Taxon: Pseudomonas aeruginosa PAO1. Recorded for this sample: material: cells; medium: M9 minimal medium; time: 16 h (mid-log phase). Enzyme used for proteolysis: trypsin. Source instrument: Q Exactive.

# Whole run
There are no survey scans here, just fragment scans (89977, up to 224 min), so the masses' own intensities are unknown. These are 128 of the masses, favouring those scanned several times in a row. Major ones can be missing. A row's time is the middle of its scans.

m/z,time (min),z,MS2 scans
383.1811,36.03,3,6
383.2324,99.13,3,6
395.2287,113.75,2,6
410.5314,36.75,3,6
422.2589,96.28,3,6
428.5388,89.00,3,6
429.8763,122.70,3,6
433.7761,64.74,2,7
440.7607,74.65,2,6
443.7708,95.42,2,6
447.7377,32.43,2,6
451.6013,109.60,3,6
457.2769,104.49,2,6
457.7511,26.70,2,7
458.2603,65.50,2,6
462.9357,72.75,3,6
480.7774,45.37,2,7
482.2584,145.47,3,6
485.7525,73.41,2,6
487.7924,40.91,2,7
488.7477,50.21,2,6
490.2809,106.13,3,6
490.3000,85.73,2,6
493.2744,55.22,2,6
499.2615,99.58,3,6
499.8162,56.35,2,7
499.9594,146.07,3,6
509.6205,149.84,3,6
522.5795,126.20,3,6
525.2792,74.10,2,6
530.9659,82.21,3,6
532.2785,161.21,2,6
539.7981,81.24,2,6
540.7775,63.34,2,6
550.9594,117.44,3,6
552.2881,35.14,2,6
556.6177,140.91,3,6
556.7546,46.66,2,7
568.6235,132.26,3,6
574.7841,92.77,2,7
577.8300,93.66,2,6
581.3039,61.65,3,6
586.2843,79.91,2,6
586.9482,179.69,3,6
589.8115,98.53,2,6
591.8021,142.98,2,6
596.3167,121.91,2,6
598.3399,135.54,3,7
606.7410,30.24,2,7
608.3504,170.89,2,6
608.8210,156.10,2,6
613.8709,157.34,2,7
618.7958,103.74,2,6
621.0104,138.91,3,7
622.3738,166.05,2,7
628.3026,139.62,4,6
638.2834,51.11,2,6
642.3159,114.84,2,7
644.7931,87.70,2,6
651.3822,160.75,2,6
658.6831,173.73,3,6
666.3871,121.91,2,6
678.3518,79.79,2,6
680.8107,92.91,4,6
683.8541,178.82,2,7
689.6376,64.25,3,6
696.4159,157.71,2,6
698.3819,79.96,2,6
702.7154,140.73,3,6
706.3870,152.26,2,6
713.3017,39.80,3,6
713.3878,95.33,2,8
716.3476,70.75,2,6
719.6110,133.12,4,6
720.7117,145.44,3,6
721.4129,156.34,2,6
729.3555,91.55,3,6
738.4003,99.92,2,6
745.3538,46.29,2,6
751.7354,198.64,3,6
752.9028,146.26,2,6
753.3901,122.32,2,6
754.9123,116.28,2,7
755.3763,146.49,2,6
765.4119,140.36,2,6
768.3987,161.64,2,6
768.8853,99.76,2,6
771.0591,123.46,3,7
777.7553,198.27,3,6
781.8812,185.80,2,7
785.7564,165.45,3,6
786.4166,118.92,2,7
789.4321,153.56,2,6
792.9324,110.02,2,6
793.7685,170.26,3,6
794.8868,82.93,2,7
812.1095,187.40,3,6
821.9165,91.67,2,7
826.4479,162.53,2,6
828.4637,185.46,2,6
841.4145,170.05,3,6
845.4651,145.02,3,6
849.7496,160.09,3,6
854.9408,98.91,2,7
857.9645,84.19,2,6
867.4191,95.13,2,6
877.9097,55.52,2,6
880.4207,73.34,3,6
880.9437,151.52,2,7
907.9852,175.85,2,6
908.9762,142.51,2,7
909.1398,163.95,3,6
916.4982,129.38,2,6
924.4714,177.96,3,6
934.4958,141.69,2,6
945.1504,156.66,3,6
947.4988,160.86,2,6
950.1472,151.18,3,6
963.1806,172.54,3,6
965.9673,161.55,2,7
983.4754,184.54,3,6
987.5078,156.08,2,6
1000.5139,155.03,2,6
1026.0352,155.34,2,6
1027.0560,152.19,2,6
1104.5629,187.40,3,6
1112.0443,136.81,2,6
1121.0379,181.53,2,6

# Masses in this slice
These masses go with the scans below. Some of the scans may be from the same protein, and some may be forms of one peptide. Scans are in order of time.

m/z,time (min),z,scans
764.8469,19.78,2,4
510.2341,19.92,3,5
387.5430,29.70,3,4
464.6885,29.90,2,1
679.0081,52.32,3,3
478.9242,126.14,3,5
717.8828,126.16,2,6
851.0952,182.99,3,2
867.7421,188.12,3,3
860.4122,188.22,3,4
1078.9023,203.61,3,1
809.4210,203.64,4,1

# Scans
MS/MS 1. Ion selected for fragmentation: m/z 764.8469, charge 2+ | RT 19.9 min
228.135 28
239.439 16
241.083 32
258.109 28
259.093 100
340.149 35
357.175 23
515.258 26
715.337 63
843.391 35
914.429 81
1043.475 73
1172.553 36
Annotation:
515.258,y5+
715.337,y7+ +AE
843.391,y8+ +Q
914.429,y9+ +A
1043.475,y10+ +E
259.093,b2+ +EE
241.083,b2-H2O+
340.149,b3-H2O+
228.135,internal-VQ
258.109,internal-QE
357.175,internal-EVQ
Rank 1: EEVQEAQAESSGHK (confidence 90%)
From: ATP-dependent Clp protease ATP-binding subunit ClpX (clpX, Q9I2U0)

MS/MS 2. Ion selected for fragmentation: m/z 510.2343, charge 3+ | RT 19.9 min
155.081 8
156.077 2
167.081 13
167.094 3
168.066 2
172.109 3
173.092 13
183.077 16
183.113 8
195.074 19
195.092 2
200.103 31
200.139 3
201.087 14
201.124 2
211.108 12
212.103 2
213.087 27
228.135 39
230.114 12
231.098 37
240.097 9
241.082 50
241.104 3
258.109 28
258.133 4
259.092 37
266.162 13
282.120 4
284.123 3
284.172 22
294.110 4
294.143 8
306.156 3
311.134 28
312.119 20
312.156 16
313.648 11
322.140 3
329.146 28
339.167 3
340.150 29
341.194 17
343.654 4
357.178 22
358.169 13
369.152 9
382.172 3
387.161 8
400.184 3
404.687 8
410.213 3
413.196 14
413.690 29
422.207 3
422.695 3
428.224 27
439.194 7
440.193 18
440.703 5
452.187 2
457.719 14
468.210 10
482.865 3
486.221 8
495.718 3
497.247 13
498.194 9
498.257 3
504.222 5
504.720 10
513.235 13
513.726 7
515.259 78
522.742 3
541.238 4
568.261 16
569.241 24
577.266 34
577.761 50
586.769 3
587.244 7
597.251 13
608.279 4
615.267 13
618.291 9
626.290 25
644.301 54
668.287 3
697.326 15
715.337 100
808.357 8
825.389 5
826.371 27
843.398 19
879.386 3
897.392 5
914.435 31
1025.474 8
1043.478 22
Same neutral mass as scan 1, in a different charge state and at about the same time. Shared peaks include that scan's b2+, y5+, y7+, y8+, y9+ and y10+.
Annotation:
284.172,y2+ +HK
341.194,y3+ +G
428.224,y4+ +S
515.259,y5+ +S
258.133,y5++
644.301,y6+ +E
715.337,y7+ +A
358.169,y7++
843.398,y8+ +Q
422.207,y8++
914.435,y9+ +A
457.719,y9++
1043.478,y10+ +E
259.092,b2+ +EE
486.221,b4+ +VQ
615.267,b5+ +E
266.162,y2-H2O+
410.213,y4-H2O+
497.247,y5-H2O+
626.290,y6-H2O+
313.648,y6-H2O++
697.326,y7-H2O+
825.389,y8-H2O+
826.371,y8-NH3+
413.196,y8-H2O++
413.690,y8-NH3++
1025.474,y10-H2O+
513.235,y10-H2O++
513.726,y10-NH3++
577.266,y11-H2O++
577.761,y11-NH3++
241.082,b2-H2O+
340.150,b3-H2O+
468.210,b4-H2O+
597.251,b5-H2O+
668.287,b6-H2O+
231.098,a2+
172.109,internal-AQ-CO
173.092,internal-EA-CO
183.077,internal-EA-H2O
200.103,internal-AQ
200.139,internal-VQ-CO
201.087,internal-EA
228.135,internal-VQ
230.114,internal-QE-CO
240.097,internal-QE-H2O
258.109,internal-QE
282.120,internal-SGH
311.134,internal-QEA-H2O
329.146,internal-QEA
339.167,internal-EVQ-H2O
357.178,internal-EVQ
369.152,internal-SSGH
400.184,internal-EAQA
Rank 1: EEVQEAQAESSGHK (confidence 99%)
From: ATP-dependent Clp protease ATP-binding subunit ClpX (clpX, Q9I2U0)

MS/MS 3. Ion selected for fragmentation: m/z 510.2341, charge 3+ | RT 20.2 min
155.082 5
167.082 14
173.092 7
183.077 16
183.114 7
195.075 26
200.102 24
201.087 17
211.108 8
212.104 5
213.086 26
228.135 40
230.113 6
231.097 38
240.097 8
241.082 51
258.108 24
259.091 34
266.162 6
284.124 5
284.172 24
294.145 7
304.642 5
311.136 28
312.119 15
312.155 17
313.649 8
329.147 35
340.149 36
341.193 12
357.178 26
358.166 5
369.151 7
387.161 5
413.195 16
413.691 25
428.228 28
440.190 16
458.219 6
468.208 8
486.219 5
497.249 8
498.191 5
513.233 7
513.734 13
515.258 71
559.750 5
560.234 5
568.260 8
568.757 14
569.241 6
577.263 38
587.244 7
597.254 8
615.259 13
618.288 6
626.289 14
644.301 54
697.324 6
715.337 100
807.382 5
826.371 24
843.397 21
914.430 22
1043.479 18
Same precursor as scan 2 and at about the same time. The peaks in common include scan 2's y3+, y4+, y5+, y6+, y7+, y8+, y9+ and y10+.
Annotation:
284.172,y2+ +HK
341.193,y3+ +G
428.228,y4+ +S
515.258,y5+ +S
644.301,y6+ +E
715.337,y7+ +A
843.397,y8+ +Q
914.430,y9+ +A
1043.479,y10+ +E
259.091,b2+ +EE
358.166,b3+ +V
486.219,b4+ +Q
615.259,b5+ +E
266.162,y2-H2O+
497.249,y5-H2O+
626.289,y6-H2O+
313.649,y6-H2O++
697.324,y7-H2O+
826.371,y8-NH3+
413.195,y8-H2O++
413.691,y8-NH3++
513.233,y10-H2O++
513.734,y10-NH3++
577.263,y11-H2O++
241.082,b2-H2O+
340.149,b3-H2O+
468.208,b4-H2O+
597.254,b5-H2O+
231.097,a2+
173.092,internal-EA-CO
183.077,internal-EA-H2O
200.102,internal-AQ
201.087,internal-EA
228.135,internal-VQ
230.113,internal-QE-CO
240.097,internal-QE-H2O
258.108,internal-QE
311.136,internal-QEA-H2O
329.147,internal-QEA
357.178,internal-EVQ
369.151,internal-SSGH
Rank 1: EEVQEAQAESSGHK (confidence 99%)
From: ATP-dependent Clp protease ATP-binding subunit ClpX (clpX, Q9I2U0)

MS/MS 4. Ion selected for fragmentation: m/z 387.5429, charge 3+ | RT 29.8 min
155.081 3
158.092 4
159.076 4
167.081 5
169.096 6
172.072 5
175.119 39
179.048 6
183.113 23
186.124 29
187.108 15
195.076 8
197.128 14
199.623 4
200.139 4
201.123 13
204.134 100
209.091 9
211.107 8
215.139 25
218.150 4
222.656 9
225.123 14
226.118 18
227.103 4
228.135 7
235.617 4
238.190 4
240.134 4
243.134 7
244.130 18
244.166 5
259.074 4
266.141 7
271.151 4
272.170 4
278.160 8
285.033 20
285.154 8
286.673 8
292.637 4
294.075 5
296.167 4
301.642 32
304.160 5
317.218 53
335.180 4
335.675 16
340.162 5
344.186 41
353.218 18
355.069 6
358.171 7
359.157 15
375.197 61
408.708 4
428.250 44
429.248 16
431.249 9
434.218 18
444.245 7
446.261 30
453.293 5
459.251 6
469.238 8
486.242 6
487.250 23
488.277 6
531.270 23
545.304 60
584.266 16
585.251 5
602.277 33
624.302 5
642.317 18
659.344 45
Annotation:
204.134,y2+ +GK
317.218,y3+ +L
446.261,y4+ +E
459.251,y8++
244.130,b2+ +DK
487.250,b4+ +KD
602.277,b5+ +D
301.642,b5++
186.124,y2-H2O+
187.108,y2-NH3+
428.250,y4-H2O+
226.118,b2-H2O+
227.103,b2-NH3+
469.238,b4-H2O+
235.617,b4-NH3++
584.266,b5-H2O+
585.251,b5-NH3+
292.637,b5-H2O++
359.157,internal-KDD
Rank 1: DKKDDIELGK (confidence 99%)
From: ATP-dependent Clp protease ATP-binding subunit ClpX (clpX, Q9I2U0)

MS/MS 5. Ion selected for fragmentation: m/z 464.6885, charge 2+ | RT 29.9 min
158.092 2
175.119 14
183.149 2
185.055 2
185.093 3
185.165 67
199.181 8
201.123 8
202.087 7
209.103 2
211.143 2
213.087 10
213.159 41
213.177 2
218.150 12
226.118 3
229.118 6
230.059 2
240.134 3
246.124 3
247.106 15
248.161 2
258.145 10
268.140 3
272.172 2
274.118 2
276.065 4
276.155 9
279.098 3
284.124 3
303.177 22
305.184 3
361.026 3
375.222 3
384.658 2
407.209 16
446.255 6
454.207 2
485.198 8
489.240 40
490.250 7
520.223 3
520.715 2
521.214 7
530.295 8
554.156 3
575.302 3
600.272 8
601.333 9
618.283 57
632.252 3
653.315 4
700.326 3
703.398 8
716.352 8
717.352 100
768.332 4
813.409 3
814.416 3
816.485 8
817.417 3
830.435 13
Annotation:
276.155,y2+ +EK
375.222,y3+ +V
490.250,y4+ +D
653.315,y5+ +Y
276.065,b2+ +C[+57.0215]D
554.156,b4+ +YD
258.145,y2-H2O+
Rank 1: C[+57.0215]DYDVEK (confidence 90%)
From: ATP-dependent Clp protease ATP-binding subunit ClpX (clpX, Q9I2U0)
Likely also present: VLVEGEQR [z=2] - y1+ 175.119, b2+ 213.159, y2+ 303.177, y4+ 489.240, y5+ 618.283, y6+ 717.352, y7+ 830.435

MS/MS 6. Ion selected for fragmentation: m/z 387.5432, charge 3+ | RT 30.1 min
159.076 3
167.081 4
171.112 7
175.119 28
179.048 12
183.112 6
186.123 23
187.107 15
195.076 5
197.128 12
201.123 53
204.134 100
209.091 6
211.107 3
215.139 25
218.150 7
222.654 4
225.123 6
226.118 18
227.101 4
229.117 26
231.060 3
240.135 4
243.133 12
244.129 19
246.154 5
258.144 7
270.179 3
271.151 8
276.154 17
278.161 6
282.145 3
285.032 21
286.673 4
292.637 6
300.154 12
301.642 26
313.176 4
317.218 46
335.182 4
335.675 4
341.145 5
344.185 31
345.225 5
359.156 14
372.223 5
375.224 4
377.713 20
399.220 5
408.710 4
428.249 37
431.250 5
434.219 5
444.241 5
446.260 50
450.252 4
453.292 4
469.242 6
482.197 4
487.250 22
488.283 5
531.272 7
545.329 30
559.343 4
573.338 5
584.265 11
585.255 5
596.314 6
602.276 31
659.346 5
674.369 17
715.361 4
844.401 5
The same precursor as scan 4 and at about the same time. Shared peaks include that scan's b2+, b4+, b5+, b5++, y2+, y3+ and y4+.
Annotation:
204.134,y2+ +GK
317.218,y3+ +L
446.260,y4+ +E
559.343,y5+ +I
674.369,y6+ +D
244.129,b2+ +DK
372.223,b3+ +K
487.250,b4+ +D
602.276,b5+ +D
301.642,b5++
715.361,b6+ +I
844.401,b7+ +E
186.123,y2-H2O+
187.107,y2-NH3+
428.249,y4-H2O+
226.118,b2-H2O+
227.101,b2-NH3+
469.242,b4-H2O+
584.265,b5-H2O+
585.255,b5-NH3+
292.637,b5-H2O++
171.112,internal-LG
201.123,internal-DI-CO
215.139,internal-IE-CO
225.123,internal-IE-H2O
229.117,internal-DI
231.060,internal-DD
243.133,internal-IE
282.145,internal-ELG-H2O
300.154,internal-ELG
359.156,internal-KDD
Rank 1: DKKDDIELGK (confidence 99%)
From: ATP-dependent Clp protease ATP-binding subunit ClpX (clpX, Q9I2U0)

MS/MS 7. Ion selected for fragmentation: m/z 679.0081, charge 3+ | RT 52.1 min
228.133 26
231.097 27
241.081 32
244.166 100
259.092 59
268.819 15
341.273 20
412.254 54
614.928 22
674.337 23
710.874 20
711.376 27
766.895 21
Annotation:
244.166,y2+ +PK
412.254,y4+ +PA
710.874,y14++
259.092,b2+ +EE
766.895,y15-NH3++
241.081,b2-H2O+
231.097,a2+
228.133,internal-VQ
711.376,y14++ isotope
Rank 1: EEVQEAQAESSGHKLPAPK (confidence 60%)
From: ATP-dependent Clp protease ATP-binding subunit ClpX (clpX, Q9I2U0), if the peptide is right

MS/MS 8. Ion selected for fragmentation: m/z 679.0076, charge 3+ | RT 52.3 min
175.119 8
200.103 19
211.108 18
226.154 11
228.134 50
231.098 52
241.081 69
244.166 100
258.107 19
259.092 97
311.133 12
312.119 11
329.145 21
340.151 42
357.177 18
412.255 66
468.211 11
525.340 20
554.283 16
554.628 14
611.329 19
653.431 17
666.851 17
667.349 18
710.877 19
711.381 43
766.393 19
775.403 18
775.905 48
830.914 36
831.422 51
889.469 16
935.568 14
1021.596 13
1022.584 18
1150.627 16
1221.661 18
Against scan 2, the neutral mass is about 506.32 Da heavier. Recurring here: scan 2's b2+. Shifted by that mass, divided by the ion's charge: scan 2's y5+ to 1021.596 (y10+ here), y6+ to 1150.627 (y11+ here), y7+ to 1221.661 (y12+ here), y7++ to 611.329 (y12++ here), y9++ to 710.877 (y14++ here).
Annotation:
244.166,y2+ +PK
412.255,y4+ +PA
525.340,y5+ +L
653.431,y6+ +K
1021.596,y10+
1150.627,y11+ +E
1221.661,y12+ +A
611.329,y12++
710.877,y14++ +AQ
775.403,y15++ +E
259.092,b2+ +EE
226.154,y2-H2O+
666.851,y13-NH3++
766.393,y15-H2O++
830.914,y16-NH3++
241.081,b2-H2O+
340.151,b3-H2O+
468.211,b4-H2O+
231.098,a2+
200.103,internal-AQ
228.134,internal-VQ
258.107,internal-QE
311.133,internal-QEA-H2O
329.145,internal-QEA
357.177,internal-EVQ
667.349,y13-NH3++ isotope
831.422,y16-NH3++ isotope
Rank 1: EEVQEAQAESSGHKLPAPK (confidence 99%)
From: ATP-dependent Clp protease ATP-binding subunit ClpX (clpX, Q9I2U0)

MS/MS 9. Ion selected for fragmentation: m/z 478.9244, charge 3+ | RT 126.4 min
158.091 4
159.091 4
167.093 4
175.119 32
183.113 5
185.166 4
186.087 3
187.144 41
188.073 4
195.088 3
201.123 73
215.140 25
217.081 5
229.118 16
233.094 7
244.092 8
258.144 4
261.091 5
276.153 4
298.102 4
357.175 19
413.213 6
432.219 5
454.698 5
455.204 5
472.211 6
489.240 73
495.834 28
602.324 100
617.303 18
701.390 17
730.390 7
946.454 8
Annotation:
175.119,y1+ +R
432.219,y3+ +QE
489.240,y4+ +G
602.324,y5+ +I
701.390,y6+ +V
215.140,b2+ +TI
158.091,y1-NH3+
472.211,y4-NH3+
187.144,a2+
186.087,internal-GQ
244.092,internal-DQ
357.175,internal-LDQ
Rank 1: TILDQYVIGQER (confidence 99%)
From: ATP-dependent Clp protease ATP-binding subunit ClpX (clpX, Q9I2U0)
Likely also present: DLMESELFGHEK [z=3] - b2+ 229.118, y2+ 276.153, y3+ 413.213, y5+ 617.303, y6+ 730.390, y8+ 946.454

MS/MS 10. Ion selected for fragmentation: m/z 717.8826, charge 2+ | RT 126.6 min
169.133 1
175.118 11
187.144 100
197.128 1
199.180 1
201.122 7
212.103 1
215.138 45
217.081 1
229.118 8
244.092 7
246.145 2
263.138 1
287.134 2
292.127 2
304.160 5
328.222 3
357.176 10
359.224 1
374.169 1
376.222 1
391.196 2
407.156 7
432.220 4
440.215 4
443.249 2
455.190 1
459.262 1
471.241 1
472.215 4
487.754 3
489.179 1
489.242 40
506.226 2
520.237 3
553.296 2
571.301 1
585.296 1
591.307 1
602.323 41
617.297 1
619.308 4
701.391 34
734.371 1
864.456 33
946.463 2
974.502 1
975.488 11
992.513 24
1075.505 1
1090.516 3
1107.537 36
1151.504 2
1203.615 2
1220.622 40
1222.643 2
Same neutral mass as scan 9, in a different charge state and at about the same time. The peaks in common include scan 9's b2+, y1+, y3+, y4+, y5+ and y6+.
Annotation:
175.118,y1+ +R
304.160,y2+ +E
432.220,y3+ +Q
489.242,y4+ +G
602.323,y5+ +I
701.391,y6+ +V
864.456,y7+ +Y
992.513,y8+ +Q
1107.537,y9+ +D
1220.622,y10+ +L
215.138,b2+ +TI
328.222,b3+ +L
443.249,b4+ +D
734.371,b6+ +QY
287.134,y2-NH3+
472.215,y4-NH3+
585.296,y5-NH3+
974.502,y8-H2O+
975.488,y8-NH3+
487.754,y8-H2O++
1090.516,y9-NH3+
197.128,b2-H2O+
553.296,b5-H2O+
187.144,a2+
201.122,internal-LD-CO
229.118,internal-LD
244.092,internal-DQ
263.138,internal-YV
292.127,internal-QY
357.176,internal-LDQ
376.222,internal-YVI
391.196,internal-QYV
407.156,internal-DQY
506.226,internal-DQYV
520.237,internal-LDQY
Rank 1: TILDQYVIGQER (confidence 99%)
From: ATP-dependent Clp protease ATP-binding subunit ClpX (clpX, Q9I2U0)

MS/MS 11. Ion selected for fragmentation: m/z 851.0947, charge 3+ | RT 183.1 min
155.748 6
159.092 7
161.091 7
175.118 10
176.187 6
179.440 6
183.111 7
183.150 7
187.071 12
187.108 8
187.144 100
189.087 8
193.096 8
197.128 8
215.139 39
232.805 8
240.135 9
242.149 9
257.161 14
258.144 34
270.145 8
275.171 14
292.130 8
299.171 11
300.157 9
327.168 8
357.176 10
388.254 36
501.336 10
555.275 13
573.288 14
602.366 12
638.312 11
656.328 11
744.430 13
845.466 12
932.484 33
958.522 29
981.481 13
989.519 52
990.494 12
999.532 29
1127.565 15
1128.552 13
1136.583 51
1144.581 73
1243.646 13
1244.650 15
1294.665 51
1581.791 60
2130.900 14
Annotation:
275.171,y2+ +QK
388.254,y3+ +I
501.336,y4+ +I
744.430,y6+ +EN
958.522,y8+ +DV
1144.581,y10+ +GE
1243.646,y11+ +V
215.139,b2+ +TI
573.288,b6+
257.161,y2-H2O+
258.144,y2-NH3+
981.481,y18-NH3++
197.128,b2-H2O+
555.275,b6-H2O+
656.328,b7-H2O+
1127.565,b12-H2O+
187.144,a2+
187.071,internal-AD
242.149,internal-IQ
292.130,internal-AGY
300.157,internal-IAD
357.176,internal-ENI
1244.650,y11+ isotope
Rank 1: TIADATTLTEAGYVGEDVENIIQK (confidence 90%)
From: ATP-dependent Clp protease ATP-binding subunit ClpX (clpX, Q9I2U0)

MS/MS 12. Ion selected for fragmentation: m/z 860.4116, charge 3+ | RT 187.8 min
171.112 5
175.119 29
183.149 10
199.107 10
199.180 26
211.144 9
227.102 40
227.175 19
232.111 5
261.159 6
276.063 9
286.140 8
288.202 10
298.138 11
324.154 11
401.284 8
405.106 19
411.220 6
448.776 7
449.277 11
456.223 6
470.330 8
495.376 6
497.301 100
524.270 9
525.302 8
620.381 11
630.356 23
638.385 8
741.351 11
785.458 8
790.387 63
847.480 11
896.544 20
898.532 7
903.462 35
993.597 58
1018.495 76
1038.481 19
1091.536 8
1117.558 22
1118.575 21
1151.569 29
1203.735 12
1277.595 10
Annotation:
175.119,y1+ +R
288.202,y2+ +I
401.284,y3+ +I
630.356,y5+ +ND
790.387,y6+ +C[+57.0215]
903.462,y7+ +L
1018.495,y8+ +D
1117.558,y9+ +V
1277.595,y10+ +C[+57.0215]
227.175,b2+ +LI
638.385,b7+
785.458,b8+ +F
898.532,b9+ +I
620.381,b7-H2O+
199.180,a2+
261.159,internal-FI
276.063,internal-C[+57.0215]D
405.106,internal-C[+57.0215]DE
Rank 1: LIAGPSVFIC[+57.0215]DEC[+57.0215]VDLC[+57.0215]NDIIR (confidence 99%)
From: ATP-dependent Clp protease ATP-binding subunit ClpX (clpX, Q9I2U0)
Likely also present: LPQSEWPEALPEPLPPEVTPLLK [z=3] - b2+ 211.144, y4+ 470.330, b6+ 741.351, y8+ 896.544, y9+ 993.597, b9+ 1038.481, b10+ 1151.569, y11+ 1203.735

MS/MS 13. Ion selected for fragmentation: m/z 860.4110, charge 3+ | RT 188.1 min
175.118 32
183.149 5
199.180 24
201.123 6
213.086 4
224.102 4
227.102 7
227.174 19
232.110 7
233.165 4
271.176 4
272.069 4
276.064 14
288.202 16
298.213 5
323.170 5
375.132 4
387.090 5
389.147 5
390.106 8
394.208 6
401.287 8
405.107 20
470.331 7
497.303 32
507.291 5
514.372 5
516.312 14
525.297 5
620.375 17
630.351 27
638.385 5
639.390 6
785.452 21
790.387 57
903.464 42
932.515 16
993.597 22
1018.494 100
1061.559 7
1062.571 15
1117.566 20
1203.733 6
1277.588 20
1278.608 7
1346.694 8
The same precursor as scan 12 and at about the same time. Shared peaks include scan 12's y2+, y3+, y5+, y6+, y7+, y8+, y9+ and y10+.
Annotation:
175.118,y1+ +R
288.202,y2+ +I
401.287,y3+ +I
516.312,y4+ +D
630.351,y5+ +N
790.387,y6+ +C[+57.0215]
903.464,y7+ +L
1018.494,y8+ +D
1117.566,y9+ +V
1277.588,y10+ +C[+57.0215]
227.174,b2+ +LI
298.213,b3+ +A
638.385,b7+
785.452,b8+ +F
271.176,y2-NH3+
620.375,b7-H2O+
199.180,a2+
276.064,internal-C[+57.0215]D
375.132,internal-C[+57.0215]VD
389.147,internal-IC[+57.0215]D
390.106,internal-C[+57.0215]ND
405.107,internal-C[+57.0215]DE
Rank 1: LIAGPSVFIC[+57.0215]DEC[+57.0215]VDLC[+57.0215]NDIIR (confidence 99%)
From: ATP-dependent Clp protease ATP-binding subunit ClpX (clpX, Q9I2U0)

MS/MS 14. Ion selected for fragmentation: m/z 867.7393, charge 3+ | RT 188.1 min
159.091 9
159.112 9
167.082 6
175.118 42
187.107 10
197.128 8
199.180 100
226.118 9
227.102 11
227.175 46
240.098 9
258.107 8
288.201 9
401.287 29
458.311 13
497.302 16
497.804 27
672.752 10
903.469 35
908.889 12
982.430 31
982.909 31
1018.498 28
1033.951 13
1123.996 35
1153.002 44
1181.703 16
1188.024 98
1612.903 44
Annotation:
175.118,y1+ +R
288.201,y2+ +I
401.287,y3+ +I
903.469,y7+
1018.498,y8+ +D
908.889,y14++
1123.996,y18++
1188.024,y20++ +AG
227.175,b2+ +LI
199.180,a2+
159.112,internal-SV-CO
187.107,internal-SV
226.118,internal-AGP
Rank 1: LIAGPSVFIC[+57.0215]DEC[+57.0215]VDLC[+57.0215]NDIIR with a sodium ion in place of a proton (+21.982 Da) (unlocalised) (confidence 40%)
From: ATP-dependent Clp protease ATP-binding subunit ClpX (clpX, Q9I2U0), if the peptide is right

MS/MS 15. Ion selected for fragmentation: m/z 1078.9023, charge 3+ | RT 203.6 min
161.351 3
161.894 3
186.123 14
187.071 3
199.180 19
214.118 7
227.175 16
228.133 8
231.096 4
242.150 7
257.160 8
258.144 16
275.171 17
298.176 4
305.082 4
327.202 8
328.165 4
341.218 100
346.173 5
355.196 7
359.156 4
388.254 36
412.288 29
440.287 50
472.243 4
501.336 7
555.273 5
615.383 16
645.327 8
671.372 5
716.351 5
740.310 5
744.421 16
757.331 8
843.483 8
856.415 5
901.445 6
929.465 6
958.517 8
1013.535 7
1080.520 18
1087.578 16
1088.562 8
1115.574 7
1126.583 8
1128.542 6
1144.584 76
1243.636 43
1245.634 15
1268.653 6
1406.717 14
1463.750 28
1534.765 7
Relative to scan 11, this peptide measures about 683.42 Da heavier. The peaks in common include that scan's y2+, y3+, y4+, y6+, y8+, y10+ and y11+.
Annotation:
275.171,y2+ +QK
388.254,y3+ +I
501.336,y4+ +I
615.383,y5+ +N
744.421,y6+ +E
843.483,y7+ +V
958.517,y8+ +D
1087.578,y9+ +E
1144.584,y10+ +G
1243.636,y11+ +V
1406.717,y12+ +Y
1463.750,y13+ +G
1534.765,y14+ +A
227.175,b2+ +LL
341.218,b3+ +N
440.287,b4+ +V
257.160,y2-H2O+
258.144,y2-NH3+
1126.583,y10-H2O+
199.180,a2+
412.288,a4+
186.123,internal-NV-CO
187.071,internal-AD
214.118,internal-NV
228.133,internal-LN
231.096,internal-TE
242.150,internal-IQ
327.202,internal-LNV
328.165,internal-PFT-H2O
346.173,internal-PFT
359.156,internal-ADAT
645.327,internal-PFTIAD
Rank 1: LLNVPFTIADATTLTEAGYVGEDVENIIQK (confidence 99%)
From: ATP-dependent Clp protease ATP-binding subunit ClpX (clpX, Q9I2U0)

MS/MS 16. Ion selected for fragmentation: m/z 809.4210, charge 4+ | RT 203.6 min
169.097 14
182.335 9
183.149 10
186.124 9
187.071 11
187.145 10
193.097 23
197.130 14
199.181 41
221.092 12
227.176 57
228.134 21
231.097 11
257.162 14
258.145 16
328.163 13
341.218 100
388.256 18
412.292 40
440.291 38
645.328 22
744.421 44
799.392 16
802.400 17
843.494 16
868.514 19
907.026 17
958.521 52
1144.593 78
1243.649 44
The same neutral mass as scan 15, at another charge and at about the same time. Shared peaks include that scan's b3+, b4+, y3+, y6+, y7+, y8+, y10+ and y11+.
Annotation:
388.256,y3+ +IQK
744.421,y6+ +ENI
843.494,y7+ +V
958.521,y8+ +D
1144.593,y10+ +GE
1243.649,y11+ +V
227.176,b2+ +LL
341.218,b3+ +N
440.291,b4+ +V
257.162,y2-H2O+
258.145,y2-NH3+
199.181,a2+
412.292,a4+
187.071,internal-AD
193.097,internal-GY-CO
197.130,internal-VP
221.092,internal-GY
228.134,internal-LN
231.097,internal-TE
645.328,internal-PFTIAD
Rank 1: LLNVPFTIADATTLTEAGYVGEDVENIIQK (confidence 90%)
From: ATP-dependent Clp protease ATP-binding subunit ClpX (clpX, Q9I2U0)

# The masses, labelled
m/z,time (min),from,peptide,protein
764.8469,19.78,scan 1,EEVQEAQAESSGHK,clpX
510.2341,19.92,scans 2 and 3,EEVQEAQAESSGHK,clpX
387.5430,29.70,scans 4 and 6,DKKDDIELGK,clpX
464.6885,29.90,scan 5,C[+57.0215]DYDVEK,clpX
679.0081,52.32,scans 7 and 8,EEVQEAQAESSGHKLPAPK,clpX
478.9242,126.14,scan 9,TILDQYVIGQER,clpX
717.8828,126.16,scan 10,TILDQYVIGQER,clpX
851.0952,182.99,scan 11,TIADATTLTEAGYVGEDVENIIQK,clpX
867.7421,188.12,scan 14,LIAGPSVFIC[+57.0215]DEC[+57.0215]VDLC[+57.0215]NDIIR with a sodium ion in place of a proton (+21.982 Da) (unlocalised) (only a guess),"clpX, if the peptide is right"
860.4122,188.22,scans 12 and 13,LIAGPSVFIC[+57.0215]DEC[+57.0215]VDLC[+57.0215]NDIIR,clpX
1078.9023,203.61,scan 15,LLNVPFTIADATTLTEAGYVGEDVENIIQK,clpX
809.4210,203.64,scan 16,LLNVPFTIADATTLTEAGYVGEDVENIIQK,clpX

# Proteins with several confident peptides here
- Scans 1, 2, 3, 4, 5, 6, 8, 9, 10, 11, 12, 13, 15 and 16: 8 peptides of ATP-dependent Clp protease ATP-binding subunit ClpX (clpX, Q9I2U0). These scans cover residues 29-69, 73-84, 104-113, 136-165 and 170-176 of its 426 residues. Scans 7 and 14 may belong here too.